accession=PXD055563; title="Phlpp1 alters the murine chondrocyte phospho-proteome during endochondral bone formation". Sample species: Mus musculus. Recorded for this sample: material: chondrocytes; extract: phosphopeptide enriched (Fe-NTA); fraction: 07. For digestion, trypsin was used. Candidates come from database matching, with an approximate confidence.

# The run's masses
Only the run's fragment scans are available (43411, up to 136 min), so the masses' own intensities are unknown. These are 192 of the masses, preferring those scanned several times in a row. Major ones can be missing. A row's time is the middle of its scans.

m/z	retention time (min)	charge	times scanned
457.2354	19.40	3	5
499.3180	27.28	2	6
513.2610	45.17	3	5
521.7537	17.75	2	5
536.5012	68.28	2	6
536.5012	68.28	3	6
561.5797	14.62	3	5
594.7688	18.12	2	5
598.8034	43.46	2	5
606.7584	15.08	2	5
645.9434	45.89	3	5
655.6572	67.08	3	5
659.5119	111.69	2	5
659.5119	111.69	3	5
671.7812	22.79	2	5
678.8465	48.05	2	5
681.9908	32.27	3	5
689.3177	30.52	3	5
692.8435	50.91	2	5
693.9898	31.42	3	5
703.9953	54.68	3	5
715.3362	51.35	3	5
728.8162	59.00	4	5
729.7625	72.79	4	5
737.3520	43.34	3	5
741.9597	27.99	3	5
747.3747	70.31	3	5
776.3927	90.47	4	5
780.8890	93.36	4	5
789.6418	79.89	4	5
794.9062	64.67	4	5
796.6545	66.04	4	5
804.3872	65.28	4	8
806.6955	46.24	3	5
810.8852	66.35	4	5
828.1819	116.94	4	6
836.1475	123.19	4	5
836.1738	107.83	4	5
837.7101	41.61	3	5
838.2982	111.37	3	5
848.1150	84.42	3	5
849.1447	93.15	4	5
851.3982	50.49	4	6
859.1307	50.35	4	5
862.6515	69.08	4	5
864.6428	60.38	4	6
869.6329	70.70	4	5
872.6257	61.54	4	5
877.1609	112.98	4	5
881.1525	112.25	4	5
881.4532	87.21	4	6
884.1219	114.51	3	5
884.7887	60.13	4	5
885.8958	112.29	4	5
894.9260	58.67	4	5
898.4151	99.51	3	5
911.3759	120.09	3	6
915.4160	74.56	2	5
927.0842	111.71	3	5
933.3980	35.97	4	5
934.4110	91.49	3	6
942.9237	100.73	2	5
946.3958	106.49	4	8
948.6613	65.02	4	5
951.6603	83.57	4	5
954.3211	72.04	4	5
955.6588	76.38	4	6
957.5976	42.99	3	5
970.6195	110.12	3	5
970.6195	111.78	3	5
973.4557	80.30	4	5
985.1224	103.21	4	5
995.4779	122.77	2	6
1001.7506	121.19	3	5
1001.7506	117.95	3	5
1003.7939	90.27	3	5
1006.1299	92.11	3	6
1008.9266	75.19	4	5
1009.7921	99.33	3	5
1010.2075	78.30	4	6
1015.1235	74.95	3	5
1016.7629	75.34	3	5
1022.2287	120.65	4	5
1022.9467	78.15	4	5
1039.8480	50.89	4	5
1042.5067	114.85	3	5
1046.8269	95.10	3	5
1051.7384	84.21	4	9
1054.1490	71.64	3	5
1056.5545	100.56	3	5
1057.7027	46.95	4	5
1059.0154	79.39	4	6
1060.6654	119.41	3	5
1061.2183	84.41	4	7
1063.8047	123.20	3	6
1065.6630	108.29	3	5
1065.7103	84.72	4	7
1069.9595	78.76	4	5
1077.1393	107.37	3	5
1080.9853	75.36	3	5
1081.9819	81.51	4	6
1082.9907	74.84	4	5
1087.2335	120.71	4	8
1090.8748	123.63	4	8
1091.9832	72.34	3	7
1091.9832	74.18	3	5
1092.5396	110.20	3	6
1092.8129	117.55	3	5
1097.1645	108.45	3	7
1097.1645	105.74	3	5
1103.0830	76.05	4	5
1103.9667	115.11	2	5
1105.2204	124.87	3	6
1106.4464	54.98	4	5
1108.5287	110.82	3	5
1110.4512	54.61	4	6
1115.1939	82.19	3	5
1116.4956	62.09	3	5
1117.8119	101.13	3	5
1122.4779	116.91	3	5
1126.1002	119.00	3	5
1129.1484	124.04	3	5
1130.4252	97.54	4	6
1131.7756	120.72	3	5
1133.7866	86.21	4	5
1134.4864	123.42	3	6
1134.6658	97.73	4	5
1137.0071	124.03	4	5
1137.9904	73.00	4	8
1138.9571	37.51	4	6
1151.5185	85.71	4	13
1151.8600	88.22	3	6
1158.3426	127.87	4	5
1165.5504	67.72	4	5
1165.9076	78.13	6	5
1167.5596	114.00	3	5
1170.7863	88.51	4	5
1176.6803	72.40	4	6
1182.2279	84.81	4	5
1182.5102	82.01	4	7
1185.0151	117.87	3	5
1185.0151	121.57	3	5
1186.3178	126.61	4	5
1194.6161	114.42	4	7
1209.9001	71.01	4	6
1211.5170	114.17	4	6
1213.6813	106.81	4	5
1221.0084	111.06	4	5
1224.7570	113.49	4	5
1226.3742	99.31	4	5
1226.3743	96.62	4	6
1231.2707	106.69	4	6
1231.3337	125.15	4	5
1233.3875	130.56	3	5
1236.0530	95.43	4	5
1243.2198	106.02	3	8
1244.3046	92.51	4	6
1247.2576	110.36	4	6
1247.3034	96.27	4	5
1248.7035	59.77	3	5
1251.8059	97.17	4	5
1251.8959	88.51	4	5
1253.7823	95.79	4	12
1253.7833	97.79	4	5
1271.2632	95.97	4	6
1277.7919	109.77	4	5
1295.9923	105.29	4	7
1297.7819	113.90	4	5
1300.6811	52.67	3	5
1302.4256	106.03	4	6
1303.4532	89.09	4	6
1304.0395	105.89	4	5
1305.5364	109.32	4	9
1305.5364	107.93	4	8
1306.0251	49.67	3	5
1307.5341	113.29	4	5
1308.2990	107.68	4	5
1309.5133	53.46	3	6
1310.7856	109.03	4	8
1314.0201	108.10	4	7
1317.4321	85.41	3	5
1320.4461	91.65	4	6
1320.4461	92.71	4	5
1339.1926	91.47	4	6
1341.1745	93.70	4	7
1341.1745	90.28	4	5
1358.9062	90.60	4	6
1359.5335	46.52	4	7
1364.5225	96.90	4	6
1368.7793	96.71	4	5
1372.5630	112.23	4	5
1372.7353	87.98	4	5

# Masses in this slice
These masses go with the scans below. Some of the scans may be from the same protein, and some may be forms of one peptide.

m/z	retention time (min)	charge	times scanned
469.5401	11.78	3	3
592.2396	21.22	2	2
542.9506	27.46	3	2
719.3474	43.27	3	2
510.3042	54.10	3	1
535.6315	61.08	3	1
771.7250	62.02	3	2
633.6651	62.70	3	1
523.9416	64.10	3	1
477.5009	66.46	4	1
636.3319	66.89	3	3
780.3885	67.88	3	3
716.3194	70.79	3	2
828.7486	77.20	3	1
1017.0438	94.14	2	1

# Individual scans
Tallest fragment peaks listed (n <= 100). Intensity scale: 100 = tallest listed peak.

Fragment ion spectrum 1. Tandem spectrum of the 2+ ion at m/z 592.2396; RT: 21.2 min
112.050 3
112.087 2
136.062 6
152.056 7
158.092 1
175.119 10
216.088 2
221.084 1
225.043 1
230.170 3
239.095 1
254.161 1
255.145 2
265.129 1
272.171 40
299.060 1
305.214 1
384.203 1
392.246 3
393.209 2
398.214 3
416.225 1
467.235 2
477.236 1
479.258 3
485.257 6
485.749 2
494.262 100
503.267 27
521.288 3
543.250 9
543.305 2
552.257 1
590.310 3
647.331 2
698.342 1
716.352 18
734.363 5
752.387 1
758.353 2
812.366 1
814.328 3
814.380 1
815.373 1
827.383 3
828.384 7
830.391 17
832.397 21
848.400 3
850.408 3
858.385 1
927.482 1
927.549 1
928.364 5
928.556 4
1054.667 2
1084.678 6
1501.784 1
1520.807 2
Plausible peptides: {"(+304.21)-SES(+79.97)GS(+79.97)PR": "99%"}
Source protein: MKIAA3013 protein (Scaf11, Q6ZPE9)
Fragment matches:
112.087  immonium R-NH3
158.092  y1-NH3
175.119  y1
254.161  y2-H2O
255.145  y2-NH3
272.171  y2
305.214  cleaved tag
392.246  b1
398.214  y4-H3PO4
521.288  b2
543.250  precursor-H3PO4++
590.310  b3-H3PO4
647.331  b4-H3PO4
814.328  b5-H3PO4

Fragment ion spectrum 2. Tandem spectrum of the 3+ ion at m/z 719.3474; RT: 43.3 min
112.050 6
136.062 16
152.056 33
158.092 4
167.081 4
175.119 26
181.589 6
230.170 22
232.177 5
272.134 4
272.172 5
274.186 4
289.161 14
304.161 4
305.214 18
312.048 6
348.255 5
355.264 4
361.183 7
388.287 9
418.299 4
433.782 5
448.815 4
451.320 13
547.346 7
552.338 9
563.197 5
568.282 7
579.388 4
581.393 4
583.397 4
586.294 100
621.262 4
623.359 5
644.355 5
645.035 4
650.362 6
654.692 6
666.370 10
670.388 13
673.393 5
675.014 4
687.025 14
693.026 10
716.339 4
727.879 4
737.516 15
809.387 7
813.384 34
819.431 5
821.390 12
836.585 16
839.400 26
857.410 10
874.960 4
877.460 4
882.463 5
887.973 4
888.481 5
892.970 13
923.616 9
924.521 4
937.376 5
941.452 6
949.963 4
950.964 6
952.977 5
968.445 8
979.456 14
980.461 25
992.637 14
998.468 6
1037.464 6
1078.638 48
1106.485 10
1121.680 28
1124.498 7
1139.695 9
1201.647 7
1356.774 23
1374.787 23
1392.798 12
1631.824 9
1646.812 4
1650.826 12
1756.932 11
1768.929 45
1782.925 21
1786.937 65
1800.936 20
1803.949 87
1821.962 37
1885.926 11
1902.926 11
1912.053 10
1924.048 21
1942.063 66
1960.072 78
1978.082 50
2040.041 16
Plausible peptides: {"(+304.21)-K(+304.21)VSS(+79.97)EPSS(+79.97)PQGER": "80%", "(+304.21)-K(+304.21)VSS(+79.97)EPS(+79.97)SPQGER": "15%"}
Too few site-determining ions to place the modification firmly.
Source protein: Transcription factor E2F7 (E2f7, Q6S7F2)
Fragment matches, assuming the first:
158.092  y1-NH3
175.119  y1
304.161  y2
305.214  cleaved tag
361.183  y3
568.282  y5-H2O
586.294  y5
737.516  b1
836.585  b2
839.400  y8-H3PO4
923.616  b3
937.376  y8
968.445  y9-H3PO4
992.637  b4-H3PO4
1121.680  b5-H3PO4
1201.647  b5-H2O

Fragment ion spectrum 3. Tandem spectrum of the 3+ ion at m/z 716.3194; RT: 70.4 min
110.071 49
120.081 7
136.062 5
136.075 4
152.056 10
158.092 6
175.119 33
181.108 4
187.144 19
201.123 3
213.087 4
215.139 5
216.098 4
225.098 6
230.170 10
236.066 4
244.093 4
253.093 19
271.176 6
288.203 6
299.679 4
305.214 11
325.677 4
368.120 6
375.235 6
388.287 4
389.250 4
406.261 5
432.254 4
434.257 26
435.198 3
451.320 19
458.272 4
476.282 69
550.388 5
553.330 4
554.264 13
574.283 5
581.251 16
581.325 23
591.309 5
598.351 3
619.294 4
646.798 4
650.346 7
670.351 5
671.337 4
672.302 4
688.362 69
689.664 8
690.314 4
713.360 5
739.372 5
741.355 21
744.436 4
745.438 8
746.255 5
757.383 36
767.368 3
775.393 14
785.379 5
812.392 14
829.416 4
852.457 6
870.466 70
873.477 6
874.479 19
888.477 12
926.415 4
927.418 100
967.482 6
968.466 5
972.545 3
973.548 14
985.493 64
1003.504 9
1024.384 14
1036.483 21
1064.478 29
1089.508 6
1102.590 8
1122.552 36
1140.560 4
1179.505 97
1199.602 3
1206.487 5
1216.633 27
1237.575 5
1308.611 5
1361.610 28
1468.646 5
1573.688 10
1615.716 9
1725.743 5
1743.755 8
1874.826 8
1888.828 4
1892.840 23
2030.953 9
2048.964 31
Plausible peptides: {"(+304.21)-EFC(+57.02)ADHDIS(+79.97)PDTSLR": "99%"}
Source protein: MKIAA3013 protein (Scaf11, Q6ZPE9)
Fragment matches:
110.071  immonium H
120.081  immonium F
158.092  y1-NH3
175.119  y1
201.123  int SL
213.087  int PD
225.098  int DH-CO
253.093  int DH
271.176  y2-NH3
288.203  y2
305.214  cleaved tag
368.120  int DHD
375.235  y3
406.261  a1
434.257  b1
458.272  y4-H2O
476.282  y4
553.330  a2
574.283  y5-NH3
581.251  b7-H2O++
581.325  b2
591.309  y5
619.294  y11-H3PO4++
646.798  b8++
670.351  y6-H2O
671.337  y6-NH3
688.362  y6
713.360  a3
741.355  b3
757.383  y7-H3PO4
812.392  b4
870.466  y8-H3PO4
927.418  b5
985.493  y9-H3PO4
1036.483  a6
1064.478  b6
1122.552  y10-H3PO4
1179.505  b7
1237.575  y11-H3PO4
1308.611  y12-H3PO4
1361.610  b9-H3PO4
1468.646  y13-H3PO4
1573.688  b11-H3PO4
1615.716  y14-H3PO4

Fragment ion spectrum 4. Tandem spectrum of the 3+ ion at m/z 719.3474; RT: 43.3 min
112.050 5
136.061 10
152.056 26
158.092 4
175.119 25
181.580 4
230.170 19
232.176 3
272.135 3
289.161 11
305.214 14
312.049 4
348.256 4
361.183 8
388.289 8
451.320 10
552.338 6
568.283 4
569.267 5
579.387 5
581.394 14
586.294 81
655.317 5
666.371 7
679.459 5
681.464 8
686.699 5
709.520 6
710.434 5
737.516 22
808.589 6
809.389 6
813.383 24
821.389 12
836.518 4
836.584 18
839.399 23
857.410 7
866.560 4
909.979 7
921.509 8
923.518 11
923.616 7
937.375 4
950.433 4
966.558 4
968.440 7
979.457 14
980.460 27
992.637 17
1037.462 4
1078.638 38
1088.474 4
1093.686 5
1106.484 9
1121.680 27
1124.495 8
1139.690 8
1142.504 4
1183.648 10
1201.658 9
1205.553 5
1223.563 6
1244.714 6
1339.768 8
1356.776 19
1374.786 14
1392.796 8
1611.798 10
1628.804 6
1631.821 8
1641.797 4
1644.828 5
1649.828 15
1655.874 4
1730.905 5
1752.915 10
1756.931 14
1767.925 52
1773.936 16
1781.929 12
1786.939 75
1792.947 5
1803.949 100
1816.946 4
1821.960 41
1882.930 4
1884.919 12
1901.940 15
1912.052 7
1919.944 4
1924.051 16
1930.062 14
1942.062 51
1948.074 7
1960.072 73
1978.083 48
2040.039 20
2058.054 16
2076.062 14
Plausible peptides: {"(+304.21)-K(+304.21)VSS(+79.97)EPSS(+79.97)PQGER": "90%", "(+304.21)-K(+304.21)VSS(+79.97)EPS(+79.97)SPQGER": "5%"}
Too few site-determining ions to place the modification firmly.
Source protein: Transcription factor E2F7 (E2f7, Q6S7F2)
Fragment matches, assuming the first:
158.092  y1-NH3
175.119  y1
305.214  cleaved tag
361.183  y3
568.283  y5-H2O
569.267  y5-NH3
586.294  y5
655.317  y6-H3PO4
709.520  a1
737.516  b1
808.589  a2
836.584  b2
839.399  y8-H3PO4
923.616  b3
937.375  y8
968.440  y9-H3PO4
992.637  b4-H3PO4
1121.680  b5-H3PO4

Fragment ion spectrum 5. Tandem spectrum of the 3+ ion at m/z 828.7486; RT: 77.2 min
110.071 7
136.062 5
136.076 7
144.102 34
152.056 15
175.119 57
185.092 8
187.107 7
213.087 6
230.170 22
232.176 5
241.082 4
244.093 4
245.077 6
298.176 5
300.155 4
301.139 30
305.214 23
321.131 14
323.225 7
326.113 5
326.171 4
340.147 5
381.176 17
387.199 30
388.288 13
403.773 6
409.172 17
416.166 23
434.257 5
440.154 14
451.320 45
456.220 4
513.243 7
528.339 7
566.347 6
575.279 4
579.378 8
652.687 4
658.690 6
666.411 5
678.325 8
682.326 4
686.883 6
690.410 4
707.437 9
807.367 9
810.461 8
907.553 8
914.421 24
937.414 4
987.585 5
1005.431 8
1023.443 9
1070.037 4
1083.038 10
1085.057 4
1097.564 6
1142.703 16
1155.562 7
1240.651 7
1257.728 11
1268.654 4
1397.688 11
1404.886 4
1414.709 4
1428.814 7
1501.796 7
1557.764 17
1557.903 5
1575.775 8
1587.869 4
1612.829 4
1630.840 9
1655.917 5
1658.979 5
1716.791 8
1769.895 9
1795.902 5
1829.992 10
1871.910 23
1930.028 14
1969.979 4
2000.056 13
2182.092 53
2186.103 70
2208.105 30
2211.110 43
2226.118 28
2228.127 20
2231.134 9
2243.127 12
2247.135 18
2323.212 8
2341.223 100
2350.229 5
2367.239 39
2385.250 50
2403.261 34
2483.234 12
Plausible peptides: {"(+42.01)-AAIDTERDGLALEK(+304.21)TS(+79.97)PDR": "85%"}
Source protein: Arginine/serine-rich coiled-coil protein 2 (Rsrc2, S4R2L4)
Fragment matches:
175.119  y1
185.092  b2
298.176  b3
305.214  cleaved tag
387.199  y3
456.220  y4-H3PO4
914.421  b8
1155.562  b11
1240.651  a12
1268.654  b12
1397.688  b13
1587.869  y12-H3PO4
1829.992  b14
2000.056  b16-H3PO4

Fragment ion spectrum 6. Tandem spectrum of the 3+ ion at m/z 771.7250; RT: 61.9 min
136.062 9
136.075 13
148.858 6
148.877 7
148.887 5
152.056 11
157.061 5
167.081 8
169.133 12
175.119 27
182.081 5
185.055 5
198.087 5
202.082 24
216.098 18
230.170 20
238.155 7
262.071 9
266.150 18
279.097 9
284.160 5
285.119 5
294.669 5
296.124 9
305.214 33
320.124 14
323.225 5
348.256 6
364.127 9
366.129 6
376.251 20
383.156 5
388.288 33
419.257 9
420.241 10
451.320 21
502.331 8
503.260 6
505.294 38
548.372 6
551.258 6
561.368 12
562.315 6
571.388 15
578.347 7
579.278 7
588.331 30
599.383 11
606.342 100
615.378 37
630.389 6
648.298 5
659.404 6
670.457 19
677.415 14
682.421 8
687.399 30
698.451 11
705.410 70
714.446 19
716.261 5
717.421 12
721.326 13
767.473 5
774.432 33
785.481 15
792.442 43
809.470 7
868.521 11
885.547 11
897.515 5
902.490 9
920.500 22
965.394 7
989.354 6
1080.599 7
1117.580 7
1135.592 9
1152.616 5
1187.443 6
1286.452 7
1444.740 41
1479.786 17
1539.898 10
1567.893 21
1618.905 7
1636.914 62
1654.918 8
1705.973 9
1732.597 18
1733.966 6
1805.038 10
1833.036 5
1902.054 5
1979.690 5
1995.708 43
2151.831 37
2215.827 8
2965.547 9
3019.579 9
Plausible peptides: {"(+304.21)-AETVSQSQK(+304.21)S(+79.97)PVSNY": "99%"}
Source protein: MKIAA3013 protein (Scaf11, Q6ZPE9)
Fragment matches:
136.075  immonium Y
182.081  y1
266.150  int PVS-H2O
279.097  y2-NH3
284.160  int PVS
296.124  y2
305.214  cleaved tag
348.256  a1
364.127  int S(+79.97)PV
366.129  y3-NH3
376.251  b1
383.156  y3
505.294  b2
578.347  a3
579.278  y5
588.331  b3-H2O
606.342  b3
648.298  y6-H3PO4
677.415  a4
687.399  b4-H2O
705.410  b4
774.432  b5-H2O
792.442  b5
902.490  b6-H2O
920.500  b6
1080.599  y7-H3PO4
1117.580  b8-H2O
1135.592  b8
1539.898  a9
1567.893  b9
1636.914  b10-H3PO4
1733.966  b11-H3PO4
1833.036  b12-H3PO4

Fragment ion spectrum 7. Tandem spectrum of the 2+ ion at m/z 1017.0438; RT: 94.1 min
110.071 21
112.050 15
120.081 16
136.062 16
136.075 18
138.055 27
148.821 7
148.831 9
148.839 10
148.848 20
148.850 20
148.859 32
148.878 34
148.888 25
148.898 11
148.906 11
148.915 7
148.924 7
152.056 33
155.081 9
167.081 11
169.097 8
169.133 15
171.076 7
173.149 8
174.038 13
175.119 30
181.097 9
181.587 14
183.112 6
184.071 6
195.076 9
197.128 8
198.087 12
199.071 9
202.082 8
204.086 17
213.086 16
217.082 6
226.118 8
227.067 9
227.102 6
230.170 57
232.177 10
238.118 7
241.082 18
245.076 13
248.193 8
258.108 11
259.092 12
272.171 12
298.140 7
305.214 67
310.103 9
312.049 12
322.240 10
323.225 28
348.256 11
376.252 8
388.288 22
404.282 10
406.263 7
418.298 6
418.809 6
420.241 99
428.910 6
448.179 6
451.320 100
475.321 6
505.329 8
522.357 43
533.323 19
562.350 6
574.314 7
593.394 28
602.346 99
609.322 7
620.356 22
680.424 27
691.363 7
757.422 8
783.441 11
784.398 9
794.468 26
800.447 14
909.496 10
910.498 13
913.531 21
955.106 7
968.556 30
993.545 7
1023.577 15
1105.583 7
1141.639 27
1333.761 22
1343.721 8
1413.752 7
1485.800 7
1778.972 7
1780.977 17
Plausible peptides: {"(+304.21)-DLS(+79.97)PTLLDNSAAK(+304.21)": "90%", "(+304.21)-DLSPT(+79.97)LLDNSAAK(+304.21)": "5%"}
Too few site-determining ions to place the modification firmly.
Source protein: CTTNBP2 N-terminal-like protein (Cttnbp2nl, Q99LJ0)
Fragment matches, assuming the first:
305.214  cleaved tag
420.241  b1
451.320  y1
505.329  a2
522.357  y2
533.323  b2
593.394  y3
602.346  b3-H3PO4
680.424  y4
794.468  y5
800.447  b5-H3PO4
909.496  y6
913.531  b6-H3PO4
1141.639  b8-H3PO4
1333.761  y10
1413.752  b11-H3PO4

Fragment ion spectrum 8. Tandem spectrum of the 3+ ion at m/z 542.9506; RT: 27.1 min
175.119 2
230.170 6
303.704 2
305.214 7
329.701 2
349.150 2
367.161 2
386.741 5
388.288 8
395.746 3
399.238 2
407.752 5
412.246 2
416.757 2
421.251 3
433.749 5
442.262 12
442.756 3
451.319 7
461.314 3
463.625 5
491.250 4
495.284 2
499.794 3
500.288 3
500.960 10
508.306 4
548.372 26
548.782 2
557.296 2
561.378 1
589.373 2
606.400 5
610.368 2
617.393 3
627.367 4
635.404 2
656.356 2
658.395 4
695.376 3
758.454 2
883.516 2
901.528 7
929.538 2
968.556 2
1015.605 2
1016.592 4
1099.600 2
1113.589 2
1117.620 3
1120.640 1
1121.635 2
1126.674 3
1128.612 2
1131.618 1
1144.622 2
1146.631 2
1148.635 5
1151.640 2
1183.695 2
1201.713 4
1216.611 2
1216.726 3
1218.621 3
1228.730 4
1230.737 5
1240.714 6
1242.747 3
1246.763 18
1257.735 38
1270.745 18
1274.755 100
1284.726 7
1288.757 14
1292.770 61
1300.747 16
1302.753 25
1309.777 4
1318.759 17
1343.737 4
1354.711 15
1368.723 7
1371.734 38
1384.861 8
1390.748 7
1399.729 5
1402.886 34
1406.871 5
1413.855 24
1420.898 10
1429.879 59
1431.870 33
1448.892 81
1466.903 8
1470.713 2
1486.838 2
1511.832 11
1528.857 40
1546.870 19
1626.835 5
Plausible peptides: {"(+304.21)-RQS(+79.97)RS(+79.97)PK(+304.21)": "90%"}
Source protein: MKIAA3013 protein (Scaf11, Q6ZPE9)
Fragment matches:
305.214  cleaved tag
329.701  b3-H3PO4++
407.752  b4-H3PO4++
451.319  y1
461.314  b1
491.250  b5-H3PO4++
548.372  y2
561.378  a2
589.373  b2
617.393  y3-H3PO4
658.395  b3-H3PO4
1626.835  precursor

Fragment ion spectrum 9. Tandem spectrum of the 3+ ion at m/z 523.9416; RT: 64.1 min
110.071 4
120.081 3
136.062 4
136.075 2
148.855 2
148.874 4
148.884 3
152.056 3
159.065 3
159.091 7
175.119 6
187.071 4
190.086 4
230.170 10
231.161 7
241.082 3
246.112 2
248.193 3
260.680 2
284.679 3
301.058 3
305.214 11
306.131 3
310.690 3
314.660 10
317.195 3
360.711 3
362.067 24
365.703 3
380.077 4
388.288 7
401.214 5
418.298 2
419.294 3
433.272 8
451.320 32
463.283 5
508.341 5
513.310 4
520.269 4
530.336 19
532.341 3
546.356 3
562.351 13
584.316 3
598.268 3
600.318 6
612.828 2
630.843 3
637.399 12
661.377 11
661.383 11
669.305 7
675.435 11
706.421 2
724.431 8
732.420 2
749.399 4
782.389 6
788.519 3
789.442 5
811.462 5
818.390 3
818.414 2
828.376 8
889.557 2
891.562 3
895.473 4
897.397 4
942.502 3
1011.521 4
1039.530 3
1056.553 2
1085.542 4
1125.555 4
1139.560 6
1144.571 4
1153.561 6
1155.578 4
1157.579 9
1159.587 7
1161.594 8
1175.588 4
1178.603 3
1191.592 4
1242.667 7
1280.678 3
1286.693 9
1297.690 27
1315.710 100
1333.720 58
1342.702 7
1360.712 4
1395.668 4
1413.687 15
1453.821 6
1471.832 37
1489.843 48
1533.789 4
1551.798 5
Plausible peptides: {"(+304.21)-RS(+79.97)MSSWK(+304.21)": "99%"}
Source protein: cGMP-dependent protein kinase 2 (Prkg2, Q61410)
Fragment matches:
159.091  immonium W
231.161  b1++
305.214  cleaved tag
310.690  y2-NH3++
314.660  b2++
451.320  y1
530.336  b2-H3PO4
600.318  a2
637.399  y2
661.377  b3-H3PO4
706.421  y3-H2O
724.431  y3
811.462  y4
828.376  b4-H2O
942.502  y5
1011.521  y6-H3PO4

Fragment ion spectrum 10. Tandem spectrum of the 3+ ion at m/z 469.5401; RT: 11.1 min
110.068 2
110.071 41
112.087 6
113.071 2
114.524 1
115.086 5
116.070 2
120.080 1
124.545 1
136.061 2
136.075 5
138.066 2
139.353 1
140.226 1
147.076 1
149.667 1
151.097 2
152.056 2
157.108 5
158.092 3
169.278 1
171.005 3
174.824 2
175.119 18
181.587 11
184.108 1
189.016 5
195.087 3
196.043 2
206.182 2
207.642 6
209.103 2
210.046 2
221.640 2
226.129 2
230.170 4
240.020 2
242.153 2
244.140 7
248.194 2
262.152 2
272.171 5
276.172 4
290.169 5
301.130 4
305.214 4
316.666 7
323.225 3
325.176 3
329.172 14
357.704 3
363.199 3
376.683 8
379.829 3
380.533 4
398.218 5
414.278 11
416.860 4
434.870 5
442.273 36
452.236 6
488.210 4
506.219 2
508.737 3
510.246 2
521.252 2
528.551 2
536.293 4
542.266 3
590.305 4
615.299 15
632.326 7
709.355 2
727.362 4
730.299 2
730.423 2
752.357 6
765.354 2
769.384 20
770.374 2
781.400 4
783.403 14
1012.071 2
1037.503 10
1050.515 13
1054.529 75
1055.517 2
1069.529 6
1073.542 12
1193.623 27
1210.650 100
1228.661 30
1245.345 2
Plausible peptides: no reliable match

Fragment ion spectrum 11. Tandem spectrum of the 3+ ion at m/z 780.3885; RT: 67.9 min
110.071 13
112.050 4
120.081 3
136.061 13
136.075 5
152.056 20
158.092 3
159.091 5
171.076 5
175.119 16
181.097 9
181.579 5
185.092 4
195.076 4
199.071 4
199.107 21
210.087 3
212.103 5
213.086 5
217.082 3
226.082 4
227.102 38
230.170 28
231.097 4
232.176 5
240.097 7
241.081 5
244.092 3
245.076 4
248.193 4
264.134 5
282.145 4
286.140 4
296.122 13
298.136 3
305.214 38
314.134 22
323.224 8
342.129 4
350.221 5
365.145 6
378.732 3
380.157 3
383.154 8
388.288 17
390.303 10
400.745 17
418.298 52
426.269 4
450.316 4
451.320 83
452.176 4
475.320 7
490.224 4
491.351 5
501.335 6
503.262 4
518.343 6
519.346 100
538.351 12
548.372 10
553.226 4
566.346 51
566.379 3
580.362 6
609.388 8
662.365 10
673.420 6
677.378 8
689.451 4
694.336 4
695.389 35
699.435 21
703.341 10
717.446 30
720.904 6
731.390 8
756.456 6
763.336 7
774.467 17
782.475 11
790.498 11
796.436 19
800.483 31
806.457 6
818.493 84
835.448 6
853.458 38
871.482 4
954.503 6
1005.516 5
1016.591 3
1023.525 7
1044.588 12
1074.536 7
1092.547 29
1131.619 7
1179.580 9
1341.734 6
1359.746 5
Plausible peptides: {"(+304.21)-LTPTTPESSS(+79.97)TGTEDK(+304.21)": "60%", "(+304.21)-LTPTTPESS(+79.97)STGTEDK(+304.21)": "35%"}
Too few site-determining ions to place the modification firmly.
Source protein: Sequestosome-1 (Sqstm1, Q64337)
Fragment matches, assuming the first:
181.097  int TP-H2O
199.071  int ES-H2O
199.107  int TP
213.086  int TE-H2O
217.082  int ES
227.102  int PE
231.097  int TE
245.076  int ED
296.122  int PES-H2O
305.214  cleaved tag
314.134  int PES
390.303  a1
418.298  b1
451.320  y1
491.351  a2
501.335  b2-H2O
519.346  b2
566.346  y2
677.378  y3-H2O
689.451  a4
695.389  y3
699.435  b4-H2O
717.446  b4
790.498  a5
796.436  y4
800.483  b5-H2O
818.493  b5
835.448  y5-H2O
853.458  y5
954.503  y6
1016.591  a7
1023.525  y7-H3PO4
1044.588  b7
1131.619  b8

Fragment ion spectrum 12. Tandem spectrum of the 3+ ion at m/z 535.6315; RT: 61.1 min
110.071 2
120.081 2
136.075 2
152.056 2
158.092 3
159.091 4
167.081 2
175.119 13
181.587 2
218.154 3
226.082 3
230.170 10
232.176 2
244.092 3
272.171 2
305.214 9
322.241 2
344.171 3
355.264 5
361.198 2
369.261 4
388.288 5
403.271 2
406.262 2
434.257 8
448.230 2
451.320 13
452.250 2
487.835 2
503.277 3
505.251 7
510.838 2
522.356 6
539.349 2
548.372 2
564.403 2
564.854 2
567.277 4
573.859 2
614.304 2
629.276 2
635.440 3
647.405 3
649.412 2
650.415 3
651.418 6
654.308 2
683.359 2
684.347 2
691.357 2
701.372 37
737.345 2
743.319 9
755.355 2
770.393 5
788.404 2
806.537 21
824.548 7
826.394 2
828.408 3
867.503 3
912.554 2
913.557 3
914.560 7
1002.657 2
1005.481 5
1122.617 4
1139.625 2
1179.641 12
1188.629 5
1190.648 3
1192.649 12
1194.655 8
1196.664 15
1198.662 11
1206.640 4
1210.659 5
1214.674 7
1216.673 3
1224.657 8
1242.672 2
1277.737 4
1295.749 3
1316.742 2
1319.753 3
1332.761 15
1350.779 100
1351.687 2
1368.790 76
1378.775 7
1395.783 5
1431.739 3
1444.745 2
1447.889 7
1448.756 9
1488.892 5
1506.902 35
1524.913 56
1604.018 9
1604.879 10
Plausible peptides: {"(+304.21)-K(+304.21)S(+79.97)PVGSWR": "90%"}
Source protein: Rho GTPase-activating protein 32 (Arhgap32, Q811P8)
Fragment matches:
158.092  y1-NH3
159.091  immonium W
175.119  y1
305.214  cleaved tag
344.171  y2-NH3
361.198  y2
369.261  b1++
448.230  y3
505.251  y4
573.859  b6-H3PO4++
683.359  y6-H2O
684.347  y6-NH3
701.372  y6
770.393  y7-H3PO4
806.537  b2-H3PO4
1002.657  b4-H3PO4
1604.879  precursor

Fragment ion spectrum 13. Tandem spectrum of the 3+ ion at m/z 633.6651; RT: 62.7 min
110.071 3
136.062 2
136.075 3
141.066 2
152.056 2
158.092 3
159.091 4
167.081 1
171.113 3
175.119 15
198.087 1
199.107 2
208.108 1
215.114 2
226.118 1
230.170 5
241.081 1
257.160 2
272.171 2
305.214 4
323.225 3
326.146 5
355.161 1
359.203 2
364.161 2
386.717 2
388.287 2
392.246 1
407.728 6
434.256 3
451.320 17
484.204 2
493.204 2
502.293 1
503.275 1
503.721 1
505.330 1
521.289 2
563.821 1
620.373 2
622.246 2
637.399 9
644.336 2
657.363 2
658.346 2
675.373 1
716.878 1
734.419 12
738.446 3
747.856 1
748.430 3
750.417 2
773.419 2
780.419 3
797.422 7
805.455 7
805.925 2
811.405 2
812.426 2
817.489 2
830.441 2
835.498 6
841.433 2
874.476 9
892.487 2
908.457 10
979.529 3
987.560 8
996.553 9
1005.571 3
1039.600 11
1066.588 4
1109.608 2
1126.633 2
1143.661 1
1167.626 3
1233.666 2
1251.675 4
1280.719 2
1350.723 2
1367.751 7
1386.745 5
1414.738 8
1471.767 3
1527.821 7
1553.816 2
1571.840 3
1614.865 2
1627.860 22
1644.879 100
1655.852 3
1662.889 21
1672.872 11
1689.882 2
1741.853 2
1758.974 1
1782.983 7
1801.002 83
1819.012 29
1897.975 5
Plausible peptides: {"(+304.21)-ESHRLS(+79.97)APSYLVR": "99%"}
Source protein: Protein salvador homolog 1 (Sav1, Q8VEB2)
Fragment matches:
110.071  immonium H
136.075  immonium Y
158.092  y1-NH3
175.119  y1
257.160  y2-NH3
305.214  cleaved tag
359.203  y6-NH3++
407.728  b4++
434.256  b1
503.275  b2-H2O
521.289  b2
658.346  b3
734.419  y6
747.856  b10-H2O++
797.422  b4-NH3
805.455  y7
874.476  y8-H3PO4
987.560  y9-H3PO4
996.553  b6-H3PO4
1143.661  y10-H3PO4
1251.675  b9-H3PO4
1280.719  y11-H3PO4
1367.751  y12-H3PO4
1414.738  b10-H3PO4
1527.821  b11-H3PO4

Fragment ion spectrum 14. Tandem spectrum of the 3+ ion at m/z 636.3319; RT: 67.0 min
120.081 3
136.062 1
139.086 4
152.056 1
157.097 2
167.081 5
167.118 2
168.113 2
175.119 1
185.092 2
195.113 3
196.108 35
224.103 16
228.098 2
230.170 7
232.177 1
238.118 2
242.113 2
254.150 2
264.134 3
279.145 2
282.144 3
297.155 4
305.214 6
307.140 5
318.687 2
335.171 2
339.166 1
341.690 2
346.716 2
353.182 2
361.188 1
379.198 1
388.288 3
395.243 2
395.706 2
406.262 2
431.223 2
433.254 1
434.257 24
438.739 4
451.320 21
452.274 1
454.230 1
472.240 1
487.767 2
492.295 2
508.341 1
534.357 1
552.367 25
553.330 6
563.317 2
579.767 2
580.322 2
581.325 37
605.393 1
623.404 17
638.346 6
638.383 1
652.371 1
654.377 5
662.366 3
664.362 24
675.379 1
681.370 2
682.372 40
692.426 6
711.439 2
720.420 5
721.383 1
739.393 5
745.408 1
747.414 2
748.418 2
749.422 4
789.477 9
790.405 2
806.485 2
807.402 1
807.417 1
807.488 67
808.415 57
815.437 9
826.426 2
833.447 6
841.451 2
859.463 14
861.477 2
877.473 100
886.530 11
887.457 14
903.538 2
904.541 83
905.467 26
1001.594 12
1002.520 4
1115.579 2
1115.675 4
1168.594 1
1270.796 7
Plausible peptides: {"(+304.21)-EFTGSPPPS(+79.97)ATK(+304.21)": "90%", "(+304.21)-EFTGS(+79.97)PPPSATK(+304.21)": "10%"}
Too few site-determining ions to place the modification firmly.
Source protein: TBC1 domain family member 5 (Tbc1d5, Q80XQ2)
Fragment matches, assuming the first:
120.081  immonium F
157.097  int SP-CO
167.081  int SP-H2O
167.118  int PP-CO
185.092  int SP
195.113  int PP
224.103  int GSP-H2O
242.113  int GSP
264.134  int SPP-H2O
282.144  int SPP
305.214  cleaved tag
339.166  int GSPP
346.716  y4-H3PO4++
379.198  int SPPP
395.243  y5-H3PO4++
395.706  y4++
406.262  a1
434.257  b1
451.320  y1
492.295  y7-H3PO4++
534.357  y2-H2O
552.367  y2
553.330  a2
563.317  b2-H2O
581.325  b2
605.393  y3-H2O
623.404  y3
654.377  a3
664.362  b3-H2O
682.372  b3
692.426  y4-H3PO4
721.383  b4-H2O
739.393  b4
789.477  y5-H3PO4
790.405  y4
808.415  b5-H2O
826.426  b5
886.530  y6-H3PO4
887.457  y5
905.467  b6-H2O
1002.520  b7-H2O
1168.594  y8

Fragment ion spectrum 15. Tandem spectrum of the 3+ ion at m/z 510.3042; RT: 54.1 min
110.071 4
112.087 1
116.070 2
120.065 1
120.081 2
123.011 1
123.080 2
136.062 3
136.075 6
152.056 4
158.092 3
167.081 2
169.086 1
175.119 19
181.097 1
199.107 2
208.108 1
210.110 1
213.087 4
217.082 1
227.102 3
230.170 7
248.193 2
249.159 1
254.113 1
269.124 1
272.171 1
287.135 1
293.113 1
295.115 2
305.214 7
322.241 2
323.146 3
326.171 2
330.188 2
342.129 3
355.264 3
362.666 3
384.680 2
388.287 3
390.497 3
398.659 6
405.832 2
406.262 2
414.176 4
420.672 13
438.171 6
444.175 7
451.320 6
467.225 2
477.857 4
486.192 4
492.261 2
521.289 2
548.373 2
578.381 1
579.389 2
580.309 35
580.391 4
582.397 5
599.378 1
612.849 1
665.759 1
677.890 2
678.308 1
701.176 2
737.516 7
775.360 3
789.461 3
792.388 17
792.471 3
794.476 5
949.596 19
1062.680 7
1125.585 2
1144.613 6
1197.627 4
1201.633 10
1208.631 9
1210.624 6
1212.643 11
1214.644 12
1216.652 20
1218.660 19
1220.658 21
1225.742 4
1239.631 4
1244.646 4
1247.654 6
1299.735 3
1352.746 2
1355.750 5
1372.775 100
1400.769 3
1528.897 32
Plausible peptides: {"(+304.21)-K(+304.21)PDIYER": "98%"}
Source protein: DNA replication licensing factor MCM4 (Mcm4, P49717)
Fragment matches:
112.087  immonium R-NH3
136.075  immonium Y
158.092  y1-NH3
175.119  y1
287.135  y2-NH3
305.214  cleaved tag
326.171  int PDI
467.225  y3
580.309  y4
677.890  b6++
678.308  y5-NH3
737.516  b1
775.360  y6-NH3
792.388  y6
949.596  b3
1062.680  b4
1225.742  b5
1528.897  precursor

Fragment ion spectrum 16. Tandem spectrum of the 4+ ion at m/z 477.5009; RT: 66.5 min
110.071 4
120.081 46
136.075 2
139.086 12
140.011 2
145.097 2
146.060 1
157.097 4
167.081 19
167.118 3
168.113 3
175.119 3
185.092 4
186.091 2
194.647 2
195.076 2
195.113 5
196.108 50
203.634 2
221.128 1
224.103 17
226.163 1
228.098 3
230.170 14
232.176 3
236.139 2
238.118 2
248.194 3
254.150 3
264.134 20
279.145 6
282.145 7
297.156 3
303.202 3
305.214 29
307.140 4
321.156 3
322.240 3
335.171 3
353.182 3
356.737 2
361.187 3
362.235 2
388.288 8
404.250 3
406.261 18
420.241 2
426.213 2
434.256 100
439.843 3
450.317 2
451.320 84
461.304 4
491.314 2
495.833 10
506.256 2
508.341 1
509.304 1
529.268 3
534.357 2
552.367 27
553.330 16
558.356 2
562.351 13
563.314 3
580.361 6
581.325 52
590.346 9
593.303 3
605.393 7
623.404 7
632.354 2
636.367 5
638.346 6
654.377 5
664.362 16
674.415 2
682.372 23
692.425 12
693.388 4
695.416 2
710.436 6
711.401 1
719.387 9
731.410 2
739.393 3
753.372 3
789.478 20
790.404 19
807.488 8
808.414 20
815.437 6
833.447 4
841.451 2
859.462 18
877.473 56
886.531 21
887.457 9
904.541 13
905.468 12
Same neutral mass as scan 14, at another charge. A modification may sit on another residue here, which would move the fragments between the two sites. Shared peaks include scan 14's b1, b2, b3, b4, y1, y2 and y3.
Plausible peptides: {"(+304.21)-EFTGS(+79.97)PPPSATK(+304.21)": "99%"}
Source protein: TBC1 domain family member 5 (Tbc1d5, Q80XQ2)
Fragment matches:
120.081  immonium F
157.097  int PS-CO
167.081  int PS-H2O
167.118  int PP-CO
185.092  int PS
195.113  int PP
226.163  y1++
264.134  int PPS-H2O
282.145  int PPS
303.202  y3-H2O++
305.214  cleaved tag
353.182  int PPSA
404.250  y5++
406.261  a1
434.256  b1
451.320  y1
534.357  y2-H2O
552.367  y2
553.330  a2
563.314  b2-H2O
581.325  b2
605.393  y3-H2O
623.404  y3
654.377  a3
664.362  b3-H2O
682.372  b3
692.425  y4-H2O
710.436  y4
711.401  a4
739.393  b4
789.478  y5-H2O
807.488  y5
808.414  b5-H3PO4
886.531  y6-H2O
904.541  y6
905.468  b6-H3PO4

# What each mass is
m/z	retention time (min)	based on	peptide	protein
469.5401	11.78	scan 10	unlabelled	-
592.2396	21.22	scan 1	(+304.21)-SES(+79.97)GS(+79.97)PR	Scaf11
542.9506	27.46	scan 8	(+304.21)-RQS(+79.97)RS(+79.97)PK(+304.21)	Scaf11
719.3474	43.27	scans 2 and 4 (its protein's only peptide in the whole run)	(+304.21)-K(+304.21)VSS(+79.97)EPSS(+79.97)PQGER (site uncertain)	E2f7 (rests on one peptide)
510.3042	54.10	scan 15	(+304.21)-K(+304.21)PDIYER	Mcm4
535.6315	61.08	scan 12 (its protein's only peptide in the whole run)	(+304.21)-K(+304.21)S(+79.97)PVGSWR	Arhgap32 (rests on one peptide)
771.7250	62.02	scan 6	(+304.21)-AETVSQSQK(+304.21)S(+79.97)PVSNY	Scaf11
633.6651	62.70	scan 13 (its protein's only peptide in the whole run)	(+304.21)-ESHRLS(+79.97)APSYLVR	Sav1 (rests on one peptide)
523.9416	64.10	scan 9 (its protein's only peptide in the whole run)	(+304.21)-RS(+79.97)MSSWK(+304.21)	Prkg2 (rests on one peptide)
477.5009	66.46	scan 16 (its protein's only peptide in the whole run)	(+304.21)-EFTGS(+79.97)PPPSATK(+304.21)	Tbc1d5 (rests on one peptide)
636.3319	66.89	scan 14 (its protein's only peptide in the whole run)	(+304.21)-EFTGSPPPS(+79.97)ATK(+304.21) (site uncertain)	Tbc1d5 (rests on one peptide)
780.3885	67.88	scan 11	(+304.21)-LTPTTPESSS(+79.97)TGTEDK(+304.21) (site uncertain)	Sqstm1
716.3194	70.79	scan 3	(+304.21)-EFC(+57.02)ADHDIS(+79.97)PDTSLR	Scaf11
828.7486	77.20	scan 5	(+42.01)-AAIDTERDGLALEK(+304.21)TS(+79.97)PDR	Rsrc2
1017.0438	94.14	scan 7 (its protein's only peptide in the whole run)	(+304.21)-DLS(+79.97)PTLLDNSAAK(+304.21) (site uncertain)	Cttnbp2nl (rests on one peptide)

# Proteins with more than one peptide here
- Scans 1, 3, 6 and 8: 4 peptides of MKIAA3013 protein (Scaf11, Q6ZPE9). These scans cover residues 354-368, 517-531, 912-918 and 928-934 of its 1461 residues.